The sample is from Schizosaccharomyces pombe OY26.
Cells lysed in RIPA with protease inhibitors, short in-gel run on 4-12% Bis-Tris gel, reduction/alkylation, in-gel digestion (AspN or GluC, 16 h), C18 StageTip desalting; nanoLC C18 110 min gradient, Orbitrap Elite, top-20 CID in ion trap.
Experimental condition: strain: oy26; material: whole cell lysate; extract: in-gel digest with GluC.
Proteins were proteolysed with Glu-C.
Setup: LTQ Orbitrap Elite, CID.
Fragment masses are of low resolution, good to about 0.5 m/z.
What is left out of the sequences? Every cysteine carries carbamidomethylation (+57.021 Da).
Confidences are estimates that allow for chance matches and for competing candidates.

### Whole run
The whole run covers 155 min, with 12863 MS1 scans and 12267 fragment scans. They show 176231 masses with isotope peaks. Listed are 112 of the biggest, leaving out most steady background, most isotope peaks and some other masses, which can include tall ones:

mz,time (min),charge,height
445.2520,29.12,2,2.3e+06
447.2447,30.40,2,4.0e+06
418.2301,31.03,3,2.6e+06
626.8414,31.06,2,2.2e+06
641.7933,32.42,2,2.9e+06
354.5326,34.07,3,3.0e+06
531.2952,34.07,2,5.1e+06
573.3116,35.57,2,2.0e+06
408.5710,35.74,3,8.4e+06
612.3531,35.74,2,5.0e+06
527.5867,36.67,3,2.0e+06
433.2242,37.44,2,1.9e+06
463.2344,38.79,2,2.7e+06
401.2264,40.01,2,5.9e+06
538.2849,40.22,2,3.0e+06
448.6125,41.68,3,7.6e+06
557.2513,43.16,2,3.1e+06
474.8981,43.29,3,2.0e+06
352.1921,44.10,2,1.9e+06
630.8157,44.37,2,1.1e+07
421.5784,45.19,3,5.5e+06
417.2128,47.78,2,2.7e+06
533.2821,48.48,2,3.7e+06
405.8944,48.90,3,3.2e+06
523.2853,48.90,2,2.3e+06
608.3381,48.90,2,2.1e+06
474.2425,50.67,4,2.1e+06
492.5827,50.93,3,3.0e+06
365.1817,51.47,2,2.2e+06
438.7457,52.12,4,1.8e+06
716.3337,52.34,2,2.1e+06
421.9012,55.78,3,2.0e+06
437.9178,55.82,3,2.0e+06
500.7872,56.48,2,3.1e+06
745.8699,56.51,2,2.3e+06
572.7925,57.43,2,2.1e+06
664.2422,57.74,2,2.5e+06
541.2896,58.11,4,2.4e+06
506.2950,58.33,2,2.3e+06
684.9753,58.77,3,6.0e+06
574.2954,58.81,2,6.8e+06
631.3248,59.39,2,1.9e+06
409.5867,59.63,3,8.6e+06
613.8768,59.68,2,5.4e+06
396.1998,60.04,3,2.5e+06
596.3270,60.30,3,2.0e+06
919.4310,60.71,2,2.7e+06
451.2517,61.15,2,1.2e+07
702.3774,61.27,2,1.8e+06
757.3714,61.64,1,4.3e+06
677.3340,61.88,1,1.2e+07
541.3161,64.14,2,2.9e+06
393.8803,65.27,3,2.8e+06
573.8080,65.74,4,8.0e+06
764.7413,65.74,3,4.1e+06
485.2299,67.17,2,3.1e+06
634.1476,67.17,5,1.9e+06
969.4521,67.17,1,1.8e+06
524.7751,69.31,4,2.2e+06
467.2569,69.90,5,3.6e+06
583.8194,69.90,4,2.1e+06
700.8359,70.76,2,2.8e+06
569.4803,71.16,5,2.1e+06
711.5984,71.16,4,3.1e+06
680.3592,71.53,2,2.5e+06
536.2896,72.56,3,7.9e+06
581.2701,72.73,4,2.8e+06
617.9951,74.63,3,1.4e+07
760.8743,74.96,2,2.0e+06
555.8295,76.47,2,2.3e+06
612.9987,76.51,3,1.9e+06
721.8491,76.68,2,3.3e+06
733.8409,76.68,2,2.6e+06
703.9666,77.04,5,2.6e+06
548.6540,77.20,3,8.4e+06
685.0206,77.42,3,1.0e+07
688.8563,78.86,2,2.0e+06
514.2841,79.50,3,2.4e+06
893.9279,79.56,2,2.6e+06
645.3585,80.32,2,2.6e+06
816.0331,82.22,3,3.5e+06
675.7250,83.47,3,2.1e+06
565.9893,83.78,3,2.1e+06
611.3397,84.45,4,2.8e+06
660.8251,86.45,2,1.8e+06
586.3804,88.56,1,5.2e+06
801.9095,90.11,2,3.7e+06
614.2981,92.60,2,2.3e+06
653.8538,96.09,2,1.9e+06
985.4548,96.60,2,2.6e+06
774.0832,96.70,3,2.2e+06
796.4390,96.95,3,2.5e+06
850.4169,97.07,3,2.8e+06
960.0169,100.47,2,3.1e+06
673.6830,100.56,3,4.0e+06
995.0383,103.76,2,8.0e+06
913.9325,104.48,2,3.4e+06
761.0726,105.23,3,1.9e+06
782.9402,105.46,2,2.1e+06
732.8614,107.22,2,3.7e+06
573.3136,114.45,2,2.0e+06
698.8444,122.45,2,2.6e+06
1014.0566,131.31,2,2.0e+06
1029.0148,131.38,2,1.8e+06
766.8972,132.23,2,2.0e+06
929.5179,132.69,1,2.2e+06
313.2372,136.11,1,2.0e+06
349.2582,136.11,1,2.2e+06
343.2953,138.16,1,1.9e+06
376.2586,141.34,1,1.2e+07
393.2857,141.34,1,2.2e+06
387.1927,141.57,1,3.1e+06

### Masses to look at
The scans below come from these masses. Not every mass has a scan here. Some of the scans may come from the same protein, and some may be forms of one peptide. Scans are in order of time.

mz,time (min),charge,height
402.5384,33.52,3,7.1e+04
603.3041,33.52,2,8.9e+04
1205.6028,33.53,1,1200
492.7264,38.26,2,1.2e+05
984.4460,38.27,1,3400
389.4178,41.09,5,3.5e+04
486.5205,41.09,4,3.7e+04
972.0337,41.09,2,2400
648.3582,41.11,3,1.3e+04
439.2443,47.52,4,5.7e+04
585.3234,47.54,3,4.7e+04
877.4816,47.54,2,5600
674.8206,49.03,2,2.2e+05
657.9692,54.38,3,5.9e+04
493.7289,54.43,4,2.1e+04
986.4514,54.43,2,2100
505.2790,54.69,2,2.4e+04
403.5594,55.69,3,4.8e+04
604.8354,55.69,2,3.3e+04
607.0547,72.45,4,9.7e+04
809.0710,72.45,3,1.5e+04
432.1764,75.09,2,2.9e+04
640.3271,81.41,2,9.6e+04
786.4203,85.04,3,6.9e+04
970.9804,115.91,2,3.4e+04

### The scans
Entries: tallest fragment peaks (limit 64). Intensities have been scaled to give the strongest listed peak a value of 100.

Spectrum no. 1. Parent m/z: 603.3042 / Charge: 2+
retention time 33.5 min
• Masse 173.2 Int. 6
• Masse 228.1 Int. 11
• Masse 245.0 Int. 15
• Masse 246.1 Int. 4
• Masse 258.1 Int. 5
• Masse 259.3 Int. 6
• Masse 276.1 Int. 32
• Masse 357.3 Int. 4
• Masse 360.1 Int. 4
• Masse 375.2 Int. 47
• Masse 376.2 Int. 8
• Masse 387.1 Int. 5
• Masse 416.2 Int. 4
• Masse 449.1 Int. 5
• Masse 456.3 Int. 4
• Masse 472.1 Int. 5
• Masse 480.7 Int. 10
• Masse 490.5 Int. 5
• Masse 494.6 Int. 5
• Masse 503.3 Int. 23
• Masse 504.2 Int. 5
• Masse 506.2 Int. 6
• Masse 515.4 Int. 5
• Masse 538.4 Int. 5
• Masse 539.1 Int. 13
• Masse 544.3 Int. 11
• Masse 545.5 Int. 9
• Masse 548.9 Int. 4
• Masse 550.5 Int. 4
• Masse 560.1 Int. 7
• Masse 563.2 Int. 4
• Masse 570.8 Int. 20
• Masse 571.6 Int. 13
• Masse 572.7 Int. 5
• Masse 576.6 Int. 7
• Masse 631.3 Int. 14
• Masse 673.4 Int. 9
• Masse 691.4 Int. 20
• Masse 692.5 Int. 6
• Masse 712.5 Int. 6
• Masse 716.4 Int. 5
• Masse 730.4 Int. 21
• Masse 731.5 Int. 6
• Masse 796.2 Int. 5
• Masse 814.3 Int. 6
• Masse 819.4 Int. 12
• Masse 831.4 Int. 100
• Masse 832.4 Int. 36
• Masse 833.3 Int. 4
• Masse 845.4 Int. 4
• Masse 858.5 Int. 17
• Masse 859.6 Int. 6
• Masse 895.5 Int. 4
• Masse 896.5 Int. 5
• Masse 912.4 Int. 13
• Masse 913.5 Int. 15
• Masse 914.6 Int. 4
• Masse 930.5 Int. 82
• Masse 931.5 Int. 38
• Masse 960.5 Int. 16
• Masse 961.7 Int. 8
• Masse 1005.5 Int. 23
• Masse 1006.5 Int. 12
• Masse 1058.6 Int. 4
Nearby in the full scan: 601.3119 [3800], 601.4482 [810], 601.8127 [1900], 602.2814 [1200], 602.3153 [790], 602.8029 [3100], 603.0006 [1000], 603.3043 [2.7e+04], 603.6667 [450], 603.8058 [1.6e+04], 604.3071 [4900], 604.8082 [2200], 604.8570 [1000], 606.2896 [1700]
Assignments: a2 = 173.2, y2 = 276.1, y3-H2O = 357.3, y3 = 375.2, y3 iso1 = 376.2, b4 = 387.1, y9(2+) = 503.3, b5 = 515.4, y6-H2O = 673.4, y6 = 691.4, y6 iso1 = 692.5, b7 = 716.4, b8-NH3 = 814.3, y7 = 819.4, b8 = 831.4, b8 iso1 = 832.4, b9-H2O = 912.4, b9-NH3 = 913.5, b9-NH3 iso1 = 914.6, b9 = 930.5, b9 iso1 = 931.5, y9 = 1005.5, y9 iso1 = 1006.5, b10 = 1058.6
Ranked matches:
  SLGEKSNDVKE, probability 99%
Source protein: HMG box-containing protein C28F2.11 (SPBC28F2.11, Q9USU7)

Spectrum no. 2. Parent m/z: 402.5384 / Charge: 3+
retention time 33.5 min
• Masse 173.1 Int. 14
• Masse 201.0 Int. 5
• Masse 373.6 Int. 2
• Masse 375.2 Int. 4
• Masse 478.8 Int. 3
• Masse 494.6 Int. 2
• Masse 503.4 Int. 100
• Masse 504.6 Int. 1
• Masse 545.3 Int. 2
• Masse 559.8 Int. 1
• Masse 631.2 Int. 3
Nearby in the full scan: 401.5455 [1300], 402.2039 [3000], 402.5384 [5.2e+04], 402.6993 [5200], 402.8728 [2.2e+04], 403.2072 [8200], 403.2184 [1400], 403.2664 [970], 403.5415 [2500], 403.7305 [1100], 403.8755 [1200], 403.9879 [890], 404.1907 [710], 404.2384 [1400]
Assignments: a2 = 173.1, b2 = 201.0, y3 = 375.2, y9(2+) = 503.4
Ranked matches:
  SLGEKSNDVKE, probability 90%
Source protein: HMG box-containing protein C28F2.11 (SPBC28F2.11, Q9USU7)

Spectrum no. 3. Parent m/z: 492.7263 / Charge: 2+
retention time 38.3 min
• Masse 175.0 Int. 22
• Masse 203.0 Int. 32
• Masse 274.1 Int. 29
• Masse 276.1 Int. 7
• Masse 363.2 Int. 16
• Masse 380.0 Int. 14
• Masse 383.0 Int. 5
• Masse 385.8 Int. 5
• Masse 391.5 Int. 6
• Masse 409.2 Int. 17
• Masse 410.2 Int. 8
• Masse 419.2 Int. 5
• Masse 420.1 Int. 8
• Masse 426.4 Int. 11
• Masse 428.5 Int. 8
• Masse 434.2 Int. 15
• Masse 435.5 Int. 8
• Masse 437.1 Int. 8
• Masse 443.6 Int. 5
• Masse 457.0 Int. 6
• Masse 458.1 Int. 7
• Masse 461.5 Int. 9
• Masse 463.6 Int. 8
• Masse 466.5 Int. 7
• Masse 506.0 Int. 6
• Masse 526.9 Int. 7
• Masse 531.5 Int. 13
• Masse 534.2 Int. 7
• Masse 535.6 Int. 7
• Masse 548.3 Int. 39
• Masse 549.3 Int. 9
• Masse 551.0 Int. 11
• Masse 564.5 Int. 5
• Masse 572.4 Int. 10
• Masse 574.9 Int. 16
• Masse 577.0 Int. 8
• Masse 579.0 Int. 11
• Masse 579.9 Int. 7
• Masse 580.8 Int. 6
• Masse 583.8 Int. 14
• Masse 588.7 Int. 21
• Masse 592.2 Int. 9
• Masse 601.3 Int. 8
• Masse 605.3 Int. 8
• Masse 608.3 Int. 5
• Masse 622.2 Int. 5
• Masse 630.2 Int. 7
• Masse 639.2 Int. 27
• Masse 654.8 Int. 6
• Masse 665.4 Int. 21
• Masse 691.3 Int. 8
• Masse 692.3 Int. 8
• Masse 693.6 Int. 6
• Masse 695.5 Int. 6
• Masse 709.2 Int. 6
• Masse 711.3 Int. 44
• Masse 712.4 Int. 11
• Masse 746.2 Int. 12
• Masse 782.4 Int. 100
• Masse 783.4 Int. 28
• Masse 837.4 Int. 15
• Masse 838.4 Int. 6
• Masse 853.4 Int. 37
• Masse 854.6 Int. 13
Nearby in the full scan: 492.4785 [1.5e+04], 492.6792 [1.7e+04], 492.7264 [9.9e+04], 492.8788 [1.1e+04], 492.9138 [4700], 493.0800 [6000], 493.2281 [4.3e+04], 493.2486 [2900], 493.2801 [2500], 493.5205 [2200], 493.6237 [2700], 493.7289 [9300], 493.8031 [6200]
Assignments: a2 = 175.0, b2 = 203.0, b3 = 274.1, y2 = 276.1, y3 = 363.2, a4 = 409.2, b4-H2O = 419.2, y4 = 434.2, b4 = 437.1, b5-NH3 = 534.2, y5 = 548.3, y5 iso1 = 549.3, b6-NH3 = 605.3, b6 = 622.2, b7-H2O = 691.3, b7 = 709.2, y6 = 711.3, y6 iso1 = 712.4, y7 = 782.4, y7 iso1 = 783.4, b8 = 837.4, b8 iso1 = 838.4, y8 = 853.4, y8 iso1 = 854.6
Ranked matches:
  MAAYNASKE, probability 99%
Source protein: HMG box-containing protein C28F2.11 (SPBC28F2.11, Q9USU7)

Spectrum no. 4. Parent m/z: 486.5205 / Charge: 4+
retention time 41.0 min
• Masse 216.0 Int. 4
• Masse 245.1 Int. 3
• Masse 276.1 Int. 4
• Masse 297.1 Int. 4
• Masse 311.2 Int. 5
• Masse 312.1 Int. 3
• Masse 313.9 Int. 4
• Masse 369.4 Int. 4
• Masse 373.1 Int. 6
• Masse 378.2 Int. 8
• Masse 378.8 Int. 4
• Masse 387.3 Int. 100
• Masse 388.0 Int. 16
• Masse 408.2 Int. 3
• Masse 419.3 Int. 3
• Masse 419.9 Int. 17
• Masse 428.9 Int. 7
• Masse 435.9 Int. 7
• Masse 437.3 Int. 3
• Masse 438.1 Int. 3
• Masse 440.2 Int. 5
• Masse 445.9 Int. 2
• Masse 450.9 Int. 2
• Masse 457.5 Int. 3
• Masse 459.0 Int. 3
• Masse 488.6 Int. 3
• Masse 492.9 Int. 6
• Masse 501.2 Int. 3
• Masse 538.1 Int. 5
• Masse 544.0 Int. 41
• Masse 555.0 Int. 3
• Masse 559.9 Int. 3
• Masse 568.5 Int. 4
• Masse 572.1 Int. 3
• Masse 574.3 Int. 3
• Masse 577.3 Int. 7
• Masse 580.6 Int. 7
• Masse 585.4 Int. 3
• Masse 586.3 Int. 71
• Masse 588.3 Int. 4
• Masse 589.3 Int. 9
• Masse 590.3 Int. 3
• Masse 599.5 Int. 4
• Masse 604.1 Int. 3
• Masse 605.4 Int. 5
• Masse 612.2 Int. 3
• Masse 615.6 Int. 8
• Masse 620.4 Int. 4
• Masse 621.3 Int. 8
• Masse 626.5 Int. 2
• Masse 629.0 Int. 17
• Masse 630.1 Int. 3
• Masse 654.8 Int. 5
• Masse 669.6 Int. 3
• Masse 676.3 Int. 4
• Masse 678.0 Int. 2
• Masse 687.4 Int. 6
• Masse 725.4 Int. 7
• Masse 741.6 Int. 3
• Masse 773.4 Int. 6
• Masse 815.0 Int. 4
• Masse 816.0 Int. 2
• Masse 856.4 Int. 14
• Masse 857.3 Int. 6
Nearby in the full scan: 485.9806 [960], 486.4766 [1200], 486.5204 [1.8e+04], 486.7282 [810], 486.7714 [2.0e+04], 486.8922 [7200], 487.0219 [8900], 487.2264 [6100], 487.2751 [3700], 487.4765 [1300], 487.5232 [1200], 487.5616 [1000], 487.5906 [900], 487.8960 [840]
Assignments: y2 = 276.1, y12(3+) = 419.9, y15(3+) = 544.0, b11(2+) or y16(3+) = 586.3, y5 = 589.3, y5 iso1 = 590.3, y17(3+) = 615.6, y12(2+) = 629.0, y6 = 676.3, b6 = 687.4, y7 = 773.4
Ranked matches:
  VSKPFKPAVTDPSNAKKE, probability 99%
Source protein: HMG box-containing protein C28F2.11 (SPBC28F2.11, Q9USU7)

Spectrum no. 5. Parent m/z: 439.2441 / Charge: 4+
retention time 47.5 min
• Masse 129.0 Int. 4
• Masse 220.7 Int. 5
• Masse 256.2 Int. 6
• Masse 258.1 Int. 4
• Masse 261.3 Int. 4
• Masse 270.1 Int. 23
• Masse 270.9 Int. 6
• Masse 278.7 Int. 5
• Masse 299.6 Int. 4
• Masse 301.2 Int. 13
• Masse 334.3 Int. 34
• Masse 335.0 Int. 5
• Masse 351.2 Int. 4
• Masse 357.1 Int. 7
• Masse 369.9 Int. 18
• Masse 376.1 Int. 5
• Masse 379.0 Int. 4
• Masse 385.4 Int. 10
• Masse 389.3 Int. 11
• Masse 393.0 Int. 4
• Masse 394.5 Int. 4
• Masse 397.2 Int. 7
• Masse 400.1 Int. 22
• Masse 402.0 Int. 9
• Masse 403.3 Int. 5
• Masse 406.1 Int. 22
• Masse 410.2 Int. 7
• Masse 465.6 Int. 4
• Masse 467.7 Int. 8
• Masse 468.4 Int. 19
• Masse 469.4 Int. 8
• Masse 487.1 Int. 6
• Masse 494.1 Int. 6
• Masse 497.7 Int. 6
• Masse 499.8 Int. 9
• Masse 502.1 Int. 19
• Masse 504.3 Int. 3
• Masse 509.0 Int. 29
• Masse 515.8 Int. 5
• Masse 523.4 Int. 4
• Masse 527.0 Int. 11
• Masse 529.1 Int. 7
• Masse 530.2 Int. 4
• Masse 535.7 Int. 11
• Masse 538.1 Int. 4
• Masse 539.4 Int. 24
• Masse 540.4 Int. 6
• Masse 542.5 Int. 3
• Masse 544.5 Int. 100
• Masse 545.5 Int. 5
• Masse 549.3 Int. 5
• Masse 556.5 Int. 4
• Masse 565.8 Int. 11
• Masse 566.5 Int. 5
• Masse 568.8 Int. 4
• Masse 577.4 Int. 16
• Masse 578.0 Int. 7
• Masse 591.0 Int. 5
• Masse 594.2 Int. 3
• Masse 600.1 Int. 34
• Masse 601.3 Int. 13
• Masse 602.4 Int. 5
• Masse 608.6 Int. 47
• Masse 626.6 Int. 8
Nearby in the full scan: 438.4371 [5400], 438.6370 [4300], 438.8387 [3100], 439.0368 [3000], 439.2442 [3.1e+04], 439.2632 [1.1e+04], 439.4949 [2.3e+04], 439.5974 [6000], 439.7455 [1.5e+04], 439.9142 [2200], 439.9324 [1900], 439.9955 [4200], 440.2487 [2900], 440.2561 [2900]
Assignments: b5(2+) = 270.1, y5(2+) = 301.2, b6(2+) = 334.3, b7(2+) = 369.9, b11(3+) = 385.4, y3 = 389.3, y11(3+) = 406.1, b4 = 468.4, y14(3+) or y9-H2O(2+) = 499.8, y4 = 504.3, y9(2+) = 509.0, b10(2+) = 527.0, b5 = 539.4, b5 iso1 = 540.4, y10(2+) = 544.5, b11(2+) = 577.4, y5 = 601.3, y5 iso1 = 602.4, y11(2+) = 608.6
Ranked matches:
  TRPLAQASRATPDIKE, probability 99%
Source protein: HMG box-containing protein C28F2.11 (SPBC28F2.11, Q9USU7)

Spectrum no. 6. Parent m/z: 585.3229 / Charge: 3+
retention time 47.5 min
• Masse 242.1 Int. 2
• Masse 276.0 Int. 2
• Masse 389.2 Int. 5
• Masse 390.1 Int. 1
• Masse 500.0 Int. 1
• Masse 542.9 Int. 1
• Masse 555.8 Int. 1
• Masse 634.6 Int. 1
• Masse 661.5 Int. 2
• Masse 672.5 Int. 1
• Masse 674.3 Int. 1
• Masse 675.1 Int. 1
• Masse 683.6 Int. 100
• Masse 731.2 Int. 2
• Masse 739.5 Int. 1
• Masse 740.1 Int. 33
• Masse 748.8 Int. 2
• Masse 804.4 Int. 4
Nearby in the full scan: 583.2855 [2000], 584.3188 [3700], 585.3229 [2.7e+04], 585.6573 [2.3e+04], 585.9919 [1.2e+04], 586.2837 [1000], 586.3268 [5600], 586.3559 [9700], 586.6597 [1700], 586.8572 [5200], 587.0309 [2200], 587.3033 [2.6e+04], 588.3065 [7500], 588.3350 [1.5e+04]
Assignments: y2 = 276.0, y3 = 389.2, y3 iso1 = 390.1, b13(2+) = 683.6, b14(2+) = 740.1, b15(2+) = 804.4
Ranked matches:
  TRPLAQASRATPDIKE, probability 90%
Source protein: HMG box-containing protein C28F2.11 (SPBC28F2.11, Q9USU7)

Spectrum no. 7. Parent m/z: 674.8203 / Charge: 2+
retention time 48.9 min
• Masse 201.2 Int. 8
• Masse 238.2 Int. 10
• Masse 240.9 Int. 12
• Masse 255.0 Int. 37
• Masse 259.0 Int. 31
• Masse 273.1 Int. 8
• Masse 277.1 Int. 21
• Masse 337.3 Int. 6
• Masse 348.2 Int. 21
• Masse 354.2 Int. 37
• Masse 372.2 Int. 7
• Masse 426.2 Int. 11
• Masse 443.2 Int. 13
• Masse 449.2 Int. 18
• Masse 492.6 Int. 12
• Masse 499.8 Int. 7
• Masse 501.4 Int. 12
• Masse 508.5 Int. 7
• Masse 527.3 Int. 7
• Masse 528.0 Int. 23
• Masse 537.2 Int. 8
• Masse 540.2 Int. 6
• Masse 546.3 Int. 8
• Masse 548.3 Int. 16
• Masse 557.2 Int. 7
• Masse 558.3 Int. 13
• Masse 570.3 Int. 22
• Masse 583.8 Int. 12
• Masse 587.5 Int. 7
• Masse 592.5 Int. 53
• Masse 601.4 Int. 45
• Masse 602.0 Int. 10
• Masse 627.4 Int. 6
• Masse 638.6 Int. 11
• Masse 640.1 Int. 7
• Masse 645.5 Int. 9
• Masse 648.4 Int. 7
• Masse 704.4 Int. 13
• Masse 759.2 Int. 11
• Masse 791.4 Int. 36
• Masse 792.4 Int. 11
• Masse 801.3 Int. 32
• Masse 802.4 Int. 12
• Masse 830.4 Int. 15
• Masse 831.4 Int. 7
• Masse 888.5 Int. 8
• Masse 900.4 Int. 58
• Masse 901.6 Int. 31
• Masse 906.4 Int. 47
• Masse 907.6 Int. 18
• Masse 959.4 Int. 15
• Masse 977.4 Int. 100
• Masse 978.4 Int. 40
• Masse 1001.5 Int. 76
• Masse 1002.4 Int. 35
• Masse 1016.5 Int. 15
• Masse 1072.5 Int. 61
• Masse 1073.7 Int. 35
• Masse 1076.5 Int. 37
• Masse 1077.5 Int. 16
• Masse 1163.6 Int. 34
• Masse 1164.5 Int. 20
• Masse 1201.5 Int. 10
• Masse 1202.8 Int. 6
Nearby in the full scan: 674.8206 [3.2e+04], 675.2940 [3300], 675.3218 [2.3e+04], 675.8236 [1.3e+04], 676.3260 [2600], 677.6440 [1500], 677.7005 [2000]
Assignments: b3 = 273.1, y2 = 277.1, y3 = 348.2, b4-H2O = 354.2, b4 = 372.2, b5-NH3 = 426.2, b5 = 443.2, y4 = 449.2, b10(2+) = 501.4, b6-H2O = 540.2, y5 = 548.3, b6 = 558.3, b12(2+) = 601.4, y6 = 704.4, y7 = 791.4, y7 iso1 = 792.4, b8 = 801.3, b8 iso1 = 802.4, y8-H2O = 888.5, b9 = 900.4, b9 iso1 = 901.6, y8 = 906.4, y8 iso1 = 907.6, y9-H2O = 959.4, y9 = 977.4, y9 iso1 = 978.4, b10 = 1001.5, b10 iso1 = 1002.4, b11 = 1072.5, b11 iso1 = 1073.7, y10 = 1076.5, y10 iso1 = 1077.5, y11 = 1163.6, y11 iso1 = 1164.5, b12 = 1201.5
Ranked matches:
  NASVADSRVTAEE, probability 99%
Source protein: HMG box-containing protein C28F2.11 (SPBC28F2.11, Q9USU7)

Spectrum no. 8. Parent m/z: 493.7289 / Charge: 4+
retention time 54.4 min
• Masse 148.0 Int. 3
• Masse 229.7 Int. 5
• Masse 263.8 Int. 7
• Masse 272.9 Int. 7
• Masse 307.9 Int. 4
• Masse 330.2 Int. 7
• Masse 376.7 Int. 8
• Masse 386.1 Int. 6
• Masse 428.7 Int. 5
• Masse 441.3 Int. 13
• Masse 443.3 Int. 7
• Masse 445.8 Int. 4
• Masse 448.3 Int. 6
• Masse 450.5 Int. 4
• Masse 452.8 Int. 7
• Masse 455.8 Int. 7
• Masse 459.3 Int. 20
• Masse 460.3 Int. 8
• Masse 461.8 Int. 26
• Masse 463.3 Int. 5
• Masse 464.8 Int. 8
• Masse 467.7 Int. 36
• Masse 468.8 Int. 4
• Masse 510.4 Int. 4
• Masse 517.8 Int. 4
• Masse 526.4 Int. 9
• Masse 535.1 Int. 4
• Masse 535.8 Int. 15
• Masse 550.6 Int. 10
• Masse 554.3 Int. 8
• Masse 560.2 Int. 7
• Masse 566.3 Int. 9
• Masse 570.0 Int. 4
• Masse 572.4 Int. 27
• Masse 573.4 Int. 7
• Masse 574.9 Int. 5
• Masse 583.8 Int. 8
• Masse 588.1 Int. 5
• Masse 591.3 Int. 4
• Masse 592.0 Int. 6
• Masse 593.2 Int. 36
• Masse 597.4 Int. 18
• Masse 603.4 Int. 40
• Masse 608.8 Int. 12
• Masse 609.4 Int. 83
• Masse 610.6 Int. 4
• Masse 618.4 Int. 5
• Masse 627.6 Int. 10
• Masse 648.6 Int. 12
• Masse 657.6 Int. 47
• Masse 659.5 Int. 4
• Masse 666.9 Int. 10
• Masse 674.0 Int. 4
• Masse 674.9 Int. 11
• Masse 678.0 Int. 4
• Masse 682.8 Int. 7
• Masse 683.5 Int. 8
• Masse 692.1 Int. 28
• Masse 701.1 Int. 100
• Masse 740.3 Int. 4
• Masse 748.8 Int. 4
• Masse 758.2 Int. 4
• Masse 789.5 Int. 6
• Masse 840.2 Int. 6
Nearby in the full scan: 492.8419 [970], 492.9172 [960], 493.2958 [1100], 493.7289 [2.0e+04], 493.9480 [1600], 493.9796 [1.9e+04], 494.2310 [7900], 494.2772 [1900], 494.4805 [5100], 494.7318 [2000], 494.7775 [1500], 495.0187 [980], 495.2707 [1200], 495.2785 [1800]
Assignments: y1 = 148.0, b4-H2O = 441.3, b4 = 459.3, b4 iso1 = 460.3, y11(3+) = 467.7, y8-H2O(2+) = 526.4, b5-H2O = 554.3, b14(3+) = 566.3, b5 = 572.4, b5 iso1 = 573.4, y9(2+) = 593.2, b15(3+) or y15-H2O(3+) = 609.4, y10(2+) = 657.6, y11(2+) = 701.1
Ranked matches:
  KWGSLSEDDRKTYEEE, probability 99%
Source protein: HMG box-containing protein C28F2.11 (SPBC28F2.11, Q9USU7)

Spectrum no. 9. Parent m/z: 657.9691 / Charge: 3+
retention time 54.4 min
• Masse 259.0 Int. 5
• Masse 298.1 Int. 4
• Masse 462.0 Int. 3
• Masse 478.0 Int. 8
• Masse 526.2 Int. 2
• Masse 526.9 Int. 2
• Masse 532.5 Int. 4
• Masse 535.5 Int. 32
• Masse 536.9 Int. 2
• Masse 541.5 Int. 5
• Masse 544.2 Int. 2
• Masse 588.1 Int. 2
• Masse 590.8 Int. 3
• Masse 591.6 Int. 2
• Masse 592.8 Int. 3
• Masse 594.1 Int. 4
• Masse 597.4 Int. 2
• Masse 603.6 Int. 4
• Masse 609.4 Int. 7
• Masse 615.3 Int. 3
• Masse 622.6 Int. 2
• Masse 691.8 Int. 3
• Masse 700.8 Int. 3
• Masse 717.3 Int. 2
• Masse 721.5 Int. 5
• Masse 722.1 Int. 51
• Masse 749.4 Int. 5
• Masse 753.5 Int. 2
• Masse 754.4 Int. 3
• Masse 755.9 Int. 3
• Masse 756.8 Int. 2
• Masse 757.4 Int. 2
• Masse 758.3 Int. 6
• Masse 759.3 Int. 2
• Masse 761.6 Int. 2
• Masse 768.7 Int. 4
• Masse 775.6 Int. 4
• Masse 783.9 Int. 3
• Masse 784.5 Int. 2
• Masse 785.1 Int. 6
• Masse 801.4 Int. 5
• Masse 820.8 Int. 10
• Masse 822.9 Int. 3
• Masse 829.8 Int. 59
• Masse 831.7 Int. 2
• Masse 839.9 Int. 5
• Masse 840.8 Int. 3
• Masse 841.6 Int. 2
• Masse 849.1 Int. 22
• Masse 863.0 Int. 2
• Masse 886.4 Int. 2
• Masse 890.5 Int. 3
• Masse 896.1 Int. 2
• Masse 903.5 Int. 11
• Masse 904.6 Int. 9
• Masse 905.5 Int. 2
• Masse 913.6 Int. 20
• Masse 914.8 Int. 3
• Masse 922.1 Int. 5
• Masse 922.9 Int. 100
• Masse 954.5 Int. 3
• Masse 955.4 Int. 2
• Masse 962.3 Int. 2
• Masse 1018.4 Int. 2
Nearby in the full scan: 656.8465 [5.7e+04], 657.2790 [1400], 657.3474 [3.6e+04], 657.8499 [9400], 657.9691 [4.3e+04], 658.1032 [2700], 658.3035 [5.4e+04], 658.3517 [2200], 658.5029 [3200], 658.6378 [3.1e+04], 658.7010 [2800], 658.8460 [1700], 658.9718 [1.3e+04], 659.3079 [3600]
Assignments: y2-H2O = 259.0, b2-NH3 = 298.1, y8(2+) = 535.5, y9(2+) = 592.8, y11(2+) = 700.8, y12(2+) = 757.4, b13(2+) = 783.9, y14-H2O(2+) or y14-NH3(2+) = 820.8, y14(2+) = 829.8, b8 = 903.5, y7 = 954.5, y7 iso1 = 955.4, b9 = 1018.4
Ranked matches:
  KWGSLSEDDRKTYEEE, probability 99%
Source protein: HMG box-containing protein C28F2.11 (SPBC28F2.11, Q9USU7)

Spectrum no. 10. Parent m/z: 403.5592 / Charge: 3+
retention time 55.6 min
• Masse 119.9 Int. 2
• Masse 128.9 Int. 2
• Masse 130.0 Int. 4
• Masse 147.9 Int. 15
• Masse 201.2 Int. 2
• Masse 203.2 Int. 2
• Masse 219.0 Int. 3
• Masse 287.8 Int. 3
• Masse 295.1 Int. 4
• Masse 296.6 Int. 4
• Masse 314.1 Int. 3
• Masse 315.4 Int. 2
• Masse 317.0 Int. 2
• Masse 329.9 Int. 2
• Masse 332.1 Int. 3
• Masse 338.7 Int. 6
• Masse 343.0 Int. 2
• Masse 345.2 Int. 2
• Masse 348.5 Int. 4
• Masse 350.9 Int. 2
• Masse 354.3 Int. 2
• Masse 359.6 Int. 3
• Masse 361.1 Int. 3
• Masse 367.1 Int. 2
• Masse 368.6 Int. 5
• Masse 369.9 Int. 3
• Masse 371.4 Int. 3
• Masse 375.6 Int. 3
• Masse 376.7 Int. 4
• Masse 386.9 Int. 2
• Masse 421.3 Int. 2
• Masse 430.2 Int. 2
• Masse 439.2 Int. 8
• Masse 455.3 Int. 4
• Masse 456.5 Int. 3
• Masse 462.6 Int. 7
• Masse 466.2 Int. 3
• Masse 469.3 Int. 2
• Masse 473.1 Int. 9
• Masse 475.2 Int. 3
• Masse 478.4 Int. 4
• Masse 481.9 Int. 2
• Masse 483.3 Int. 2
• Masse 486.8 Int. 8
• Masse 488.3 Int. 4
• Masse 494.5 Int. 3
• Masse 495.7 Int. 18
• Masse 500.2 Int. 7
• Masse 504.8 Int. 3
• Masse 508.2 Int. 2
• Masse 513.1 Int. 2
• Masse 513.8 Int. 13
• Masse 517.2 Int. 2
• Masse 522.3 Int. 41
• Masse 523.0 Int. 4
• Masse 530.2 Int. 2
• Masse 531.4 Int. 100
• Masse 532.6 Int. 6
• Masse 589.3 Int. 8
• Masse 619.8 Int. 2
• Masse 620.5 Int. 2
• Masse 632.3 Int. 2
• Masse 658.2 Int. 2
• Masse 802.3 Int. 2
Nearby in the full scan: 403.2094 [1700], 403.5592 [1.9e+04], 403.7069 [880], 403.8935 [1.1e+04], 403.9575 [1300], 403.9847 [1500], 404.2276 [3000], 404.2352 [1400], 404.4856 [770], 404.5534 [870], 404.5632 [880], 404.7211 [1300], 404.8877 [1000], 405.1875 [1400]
Assignments: y1-H2O = 130.0, y1 = 147.9, y2 = 219.0, y5(2+) = 295.1, y3-H2O = 314.1, y3 = 332.1, b7(2+) = 361.1, y6(2+) = 368.6, b8(2+) = 439.2, b5 = 473.1, b9-H2O(2+) = 486.8, y4 = 488.3, b9(2+) = 495.7, b10-H2O(2+) = 522.3, b10(2+) = 531.4, y5 = 589.3
Ranked matches:
  KISGSFTRLAE, probability 99%
Source protein: HMG box-containing protein C28F2.11 (SPBC28F2.11, Q9USU7)

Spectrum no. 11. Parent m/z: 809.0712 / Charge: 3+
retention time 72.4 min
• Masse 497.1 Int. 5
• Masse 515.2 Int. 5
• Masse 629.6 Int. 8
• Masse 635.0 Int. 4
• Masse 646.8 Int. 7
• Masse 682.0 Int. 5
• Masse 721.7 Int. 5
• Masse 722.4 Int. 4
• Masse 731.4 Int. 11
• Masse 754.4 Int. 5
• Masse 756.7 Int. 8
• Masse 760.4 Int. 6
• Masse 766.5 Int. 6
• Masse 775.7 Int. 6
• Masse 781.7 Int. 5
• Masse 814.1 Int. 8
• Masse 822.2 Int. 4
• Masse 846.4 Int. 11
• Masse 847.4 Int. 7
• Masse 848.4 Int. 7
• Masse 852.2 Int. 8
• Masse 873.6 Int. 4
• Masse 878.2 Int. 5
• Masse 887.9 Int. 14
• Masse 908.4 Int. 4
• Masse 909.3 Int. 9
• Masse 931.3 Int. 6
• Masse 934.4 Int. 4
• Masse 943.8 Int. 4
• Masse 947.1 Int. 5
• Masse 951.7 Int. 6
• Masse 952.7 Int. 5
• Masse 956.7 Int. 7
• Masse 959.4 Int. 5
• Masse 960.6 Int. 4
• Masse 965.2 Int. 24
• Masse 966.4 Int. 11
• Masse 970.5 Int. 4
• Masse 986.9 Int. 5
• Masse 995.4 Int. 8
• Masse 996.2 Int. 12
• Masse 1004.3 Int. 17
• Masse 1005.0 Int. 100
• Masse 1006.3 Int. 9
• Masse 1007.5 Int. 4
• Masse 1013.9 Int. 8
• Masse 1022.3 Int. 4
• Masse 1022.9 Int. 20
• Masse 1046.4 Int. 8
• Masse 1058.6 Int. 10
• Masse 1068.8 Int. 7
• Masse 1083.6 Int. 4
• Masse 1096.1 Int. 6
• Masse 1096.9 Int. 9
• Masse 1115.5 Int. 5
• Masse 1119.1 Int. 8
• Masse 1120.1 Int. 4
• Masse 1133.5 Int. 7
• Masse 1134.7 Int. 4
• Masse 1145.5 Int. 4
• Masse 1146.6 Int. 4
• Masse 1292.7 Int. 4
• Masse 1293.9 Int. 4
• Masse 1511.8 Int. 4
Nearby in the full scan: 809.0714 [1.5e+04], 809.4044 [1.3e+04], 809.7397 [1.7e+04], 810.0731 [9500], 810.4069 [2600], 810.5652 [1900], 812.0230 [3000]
Assignments: y4 = 497.1, b5 = 515.2, y11(2+) = 646.8, b7 = 731.4, b8 = 846.4, b8 iso1 = 847.4, b16(2+) = 852.2, b9 = 959.4, b9 iso1 = 960.6, b18(2+) = 965.2, y18-H2O(2+) = 995.4, y18(2+) = 1004.3, b19-H2O(2+) or b19-NH3(2+) = 1013.9, b19(2+) = 1022.9, b10 = 1046.4, b20(2+) = 1096.1, b11-H2O = 1115.5, y20(2+) = 1119.1, b11 = 1133.5, y11 = 1292.7
Ranked matches:
  TSTKPSEDLSSPTKKDLIDFSE, probability 99%
Source protein: HMG box-containing protein C28F2.11 (SPBC28F2.11, Q9USU7)

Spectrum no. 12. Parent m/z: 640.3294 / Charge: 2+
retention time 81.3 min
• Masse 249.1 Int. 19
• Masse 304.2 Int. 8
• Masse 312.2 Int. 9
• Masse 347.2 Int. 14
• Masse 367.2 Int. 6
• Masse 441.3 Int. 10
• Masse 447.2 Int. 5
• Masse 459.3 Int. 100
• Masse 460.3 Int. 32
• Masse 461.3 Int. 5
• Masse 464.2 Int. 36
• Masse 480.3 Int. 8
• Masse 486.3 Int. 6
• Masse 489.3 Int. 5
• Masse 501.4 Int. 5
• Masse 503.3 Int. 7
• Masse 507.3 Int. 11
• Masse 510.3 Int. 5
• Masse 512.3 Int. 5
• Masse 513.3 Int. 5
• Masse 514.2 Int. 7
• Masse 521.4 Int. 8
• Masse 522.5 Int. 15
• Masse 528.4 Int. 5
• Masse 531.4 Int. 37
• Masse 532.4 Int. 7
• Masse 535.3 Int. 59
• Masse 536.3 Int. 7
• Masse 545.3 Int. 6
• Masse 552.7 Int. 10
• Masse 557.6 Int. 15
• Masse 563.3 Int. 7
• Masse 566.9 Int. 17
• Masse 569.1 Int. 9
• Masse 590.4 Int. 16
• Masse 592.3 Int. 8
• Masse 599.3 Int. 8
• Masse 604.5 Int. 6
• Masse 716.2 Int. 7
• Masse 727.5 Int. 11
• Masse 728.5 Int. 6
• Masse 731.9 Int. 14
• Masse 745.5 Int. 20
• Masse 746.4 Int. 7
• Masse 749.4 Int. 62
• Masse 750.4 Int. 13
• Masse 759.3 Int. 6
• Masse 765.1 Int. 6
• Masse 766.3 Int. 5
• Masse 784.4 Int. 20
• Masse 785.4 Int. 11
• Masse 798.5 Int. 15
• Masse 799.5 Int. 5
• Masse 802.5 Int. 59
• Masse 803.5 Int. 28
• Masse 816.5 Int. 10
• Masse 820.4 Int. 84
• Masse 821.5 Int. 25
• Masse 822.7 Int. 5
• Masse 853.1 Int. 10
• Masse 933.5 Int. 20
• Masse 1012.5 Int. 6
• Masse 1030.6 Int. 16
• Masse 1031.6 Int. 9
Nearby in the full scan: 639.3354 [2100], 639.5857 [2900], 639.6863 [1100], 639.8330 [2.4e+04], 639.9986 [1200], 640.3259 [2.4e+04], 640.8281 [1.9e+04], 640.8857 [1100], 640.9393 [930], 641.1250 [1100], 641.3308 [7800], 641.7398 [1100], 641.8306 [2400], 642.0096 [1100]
Assignments: y2 = 304.2, b3 = 347.2, y3-NH3 = 447.2, y3 = 464.2, a5 = 503.3, b5-NH3 = 514.2, y9-H2O(2+) = 522.5, b5 = 531.4, b5 iso1 = 532.4, y4 = 535.3, y4 iso1 = 536.3, b10(2+) = 566.9, b7-H2O = 727.5, b7 = 745.5, b7 iso1 = 746.4, y6 = 749.4, y6 iso1 = 750.4, b8-H2O = 798.5, b8 = 816.5, y7 = 820.4, y7 iso1 = 821.5, y8 = 933.5
Ranked matches:
  AFQLALTACRE, probability 99%
Source protein: HMG box-containing protein C28F2.11 (SPBC28F2.11, Q9USU7)

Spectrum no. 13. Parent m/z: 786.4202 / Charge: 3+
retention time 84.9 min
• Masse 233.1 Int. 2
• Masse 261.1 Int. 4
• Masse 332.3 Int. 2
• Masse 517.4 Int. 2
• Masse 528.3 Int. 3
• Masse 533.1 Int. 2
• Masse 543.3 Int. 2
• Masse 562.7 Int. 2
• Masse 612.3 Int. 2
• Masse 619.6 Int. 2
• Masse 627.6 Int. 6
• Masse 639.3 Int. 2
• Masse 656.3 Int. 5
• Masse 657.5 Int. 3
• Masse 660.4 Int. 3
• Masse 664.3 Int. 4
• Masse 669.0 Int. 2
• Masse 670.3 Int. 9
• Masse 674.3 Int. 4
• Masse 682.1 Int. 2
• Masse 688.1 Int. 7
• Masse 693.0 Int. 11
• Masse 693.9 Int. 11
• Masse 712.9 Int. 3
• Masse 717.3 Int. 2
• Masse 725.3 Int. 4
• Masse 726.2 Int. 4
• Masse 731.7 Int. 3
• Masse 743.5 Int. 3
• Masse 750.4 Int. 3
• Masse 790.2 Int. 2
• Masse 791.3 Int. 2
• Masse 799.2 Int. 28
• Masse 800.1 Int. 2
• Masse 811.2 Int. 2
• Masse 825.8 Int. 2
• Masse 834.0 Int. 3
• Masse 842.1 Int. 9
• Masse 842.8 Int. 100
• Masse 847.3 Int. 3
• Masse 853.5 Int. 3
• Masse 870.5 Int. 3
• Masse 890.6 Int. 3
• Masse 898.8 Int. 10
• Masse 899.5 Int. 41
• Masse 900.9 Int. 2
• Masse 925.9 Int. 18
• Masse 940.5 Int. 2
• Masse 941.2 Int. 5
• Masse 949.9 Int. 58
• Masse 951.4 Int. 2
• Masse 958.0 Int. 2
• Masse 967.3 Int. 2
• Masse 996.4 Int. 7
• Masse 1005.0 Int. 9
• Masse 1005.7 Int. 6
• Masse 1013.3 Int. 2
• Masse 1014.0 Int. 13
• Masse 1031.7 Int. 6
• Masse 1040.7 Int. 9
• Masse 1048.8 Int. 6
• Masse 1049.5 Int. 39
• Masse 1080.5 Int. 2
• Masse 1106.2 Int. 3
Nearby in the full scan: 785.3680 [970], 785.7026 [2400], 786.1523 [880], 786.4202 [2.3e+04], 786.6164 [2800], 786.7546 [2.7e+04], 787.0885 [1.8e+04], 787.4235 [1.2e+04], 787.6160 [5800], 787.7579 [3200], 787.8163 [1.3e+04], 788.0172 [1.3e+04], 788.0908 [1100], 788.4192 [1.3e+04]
Assignments: a2 = 233.1, b6-H2O = 656.3, y18-H2O(3+) = 670.3, b6 = 674.3, y12(2+) = 693.0, y6 = 717.3, b7-H2O = 743.5, y13(2+) = 750.4, y14(2+) = 799.2, y15(2+) = 842.8, y16(2+) = 899.5, y17(2+) = 949.9, y18-H2O(2+) or y18-NH3(2+) = 1005.0, y18(2+) = 1014.0, y19(2+) or b19(2+) = 1049.5
Ranked matches:
  FLAQTLSPDANVRLNAEKQLE, probability 99%
Source protein: Importin subunit beta-1 (kap95, O13864)

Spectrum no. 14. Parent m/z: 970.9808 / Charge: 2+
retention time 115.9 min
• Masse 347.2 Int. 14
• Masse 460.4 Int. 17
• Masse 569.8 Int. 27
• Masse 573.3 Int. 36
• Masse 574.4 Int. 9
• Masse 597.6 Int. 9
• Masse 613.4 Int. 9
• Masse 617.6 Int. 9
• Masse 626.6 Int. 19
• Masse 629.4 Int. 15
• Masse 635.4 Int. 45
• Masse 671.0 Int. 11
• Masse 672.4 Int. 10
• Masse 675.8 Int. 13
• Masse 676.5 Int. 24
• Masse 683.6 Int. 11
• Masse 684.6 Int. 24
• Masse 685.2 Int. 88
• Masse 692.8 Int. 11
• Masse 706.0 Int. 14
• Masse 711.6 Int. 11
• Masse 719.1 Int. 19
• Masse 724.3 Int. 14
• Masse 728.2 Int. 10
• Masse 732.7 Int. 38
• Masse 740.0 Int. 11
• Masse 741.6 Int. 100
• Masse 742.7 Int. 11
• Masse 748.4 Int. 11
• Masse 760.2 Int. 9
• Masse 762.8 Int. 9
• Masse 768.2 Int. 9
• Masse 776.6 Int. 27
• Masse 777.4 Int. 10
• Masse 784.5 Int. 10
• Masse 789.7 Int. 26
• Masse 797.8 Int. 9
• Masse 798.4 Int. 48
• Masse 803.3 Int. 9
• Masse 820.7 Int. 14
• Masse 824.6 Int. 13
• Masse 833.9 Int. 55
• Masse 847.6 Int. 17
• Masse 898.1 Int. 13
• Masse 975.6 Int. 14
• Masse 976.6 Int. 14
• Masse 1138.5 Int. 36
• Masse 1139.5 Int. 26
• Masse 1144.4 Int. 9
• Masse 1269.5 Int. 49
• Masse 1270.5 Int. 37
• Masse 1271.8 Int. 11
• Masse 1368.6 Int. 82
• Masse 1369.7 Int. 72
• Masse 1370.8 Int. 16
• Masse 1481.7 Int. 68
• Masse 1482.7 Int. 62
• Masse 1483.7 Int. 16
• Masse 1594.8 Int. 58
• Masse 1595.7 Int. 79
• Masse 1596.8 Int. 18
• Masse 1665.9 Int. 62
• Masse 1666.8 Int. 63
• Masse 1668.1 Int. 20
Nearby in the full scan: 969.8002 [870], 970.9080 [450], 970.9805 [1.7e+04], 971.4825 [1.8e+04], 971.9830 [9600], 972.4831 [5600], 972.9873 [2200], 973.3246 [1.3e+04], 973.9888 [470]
Assignments: y3 = 347.2, b10(2+) = 569.8, y5 = 573.3, y5 iso1 = 574.4, b11(2+) = 635.4, y6 = 672.4, a7 = 748.4, y7 = 803.3, b10 = 1138.5, b10 iso1 = 1139.5, b11 = 1269.5, b11 iso1 = 1270.5, b12 = 1368.6, b12 iso1 = 1369.7, b13 = 1481.7, b13 iso1 = 1482.7, b14 = 1594.8, b15 = 1665.9, b15 iso1 = 1666.8
Ranked matches:
  NAARTDFAQYMVLLAQE, probability 99%
Source protein: Importin subunit beta-1 (kap95, O13864)

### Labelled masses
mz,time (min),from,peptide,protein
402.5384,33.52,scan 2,SLGEKSNDVKE,SPBC28F2.11
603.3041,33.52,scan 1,SLGEKSNDVKE,SPBC28F2.11
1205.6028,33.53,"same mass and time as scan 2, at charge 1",SLGEKSNDVKE,SPBC28F2.11
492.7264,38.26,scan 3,MAAYNASKE,SPBC28F2.11
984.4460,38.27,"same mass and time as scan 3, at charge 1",MAAYNASKE,SPBC28F2.11
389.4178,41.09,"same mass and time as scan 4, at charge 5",VSKPFKPAVTDPSNAKKE,SPBC28F2.11
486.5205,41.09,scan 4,VSKPFKPAVTDPSNAKKE,SPBC28F2.11
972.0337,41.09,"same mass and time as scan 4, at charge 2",VSKPFKPAVTDPSNAKKE,SPBC28F2.11
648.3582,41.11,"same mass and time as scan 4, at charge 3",VSKPFKPAVTDPSNAKKE,SPBC28F2.11
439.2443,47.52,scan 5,TRPLAQASRATPDIKE,SPBC28F2.11
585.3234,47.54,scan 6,TRPLAQASRATPDIKE,SPBC28F2.11
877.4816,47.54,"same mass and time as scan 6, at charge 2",TRPLAQASRATPDIKE,SPBC28F2.11
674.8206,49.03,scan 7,NASVADSRVTAEE,SPBC28F2.11
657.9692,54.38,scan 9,KWGSLSEDDRKTYEEE,SPBC28F2.11
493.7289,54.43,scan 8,KWGSLSEDDRKTYEEE,SPBC28F2.11
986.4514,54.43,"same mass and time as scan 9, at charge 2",KWGSLSEDDRKTYEEE,SPBC28F2.11
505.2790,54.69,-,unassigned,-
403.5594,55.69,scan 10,KISGSFTRLAE,SPBC28F2.11
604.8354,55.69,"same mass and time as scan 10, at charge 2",KISGSFTRLAE,SPBC28F2.11
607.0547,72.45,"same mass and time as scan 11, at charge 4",TSTKPSEDLSSPTKKDLIDFSE,SPBC28F2.11
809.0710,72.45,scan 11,TSTKPSEDLSSPTKKDLIDFSE,SPBC28F2.11
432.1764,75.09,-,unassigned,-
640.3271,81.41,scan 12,AFQLALTACRE,SPBC28F2.11
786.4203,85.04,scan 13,FLAQTLSPDANVRLNAEKQLE,kap95
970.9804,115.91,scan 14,NAARTDFAQYMVLLAQE,kap95

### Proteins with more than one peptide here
- Scans 1, 2, 3, 4, 5, 6, 7, 8, 9, 10, 11 and 12: 9 peptides of HMG box-containing protein C28F2.11 (SPBC28F2.11, Q9USU7). These scans cover residues 10-31, 46-63, 138-148, 156-171 and 183-242 of its 310 residues.
- Scans 13 and 14: 2 peptides of Importin subunit beta-1 (kap95, O13864). These scans cover residues 6-43 of its 863 residues.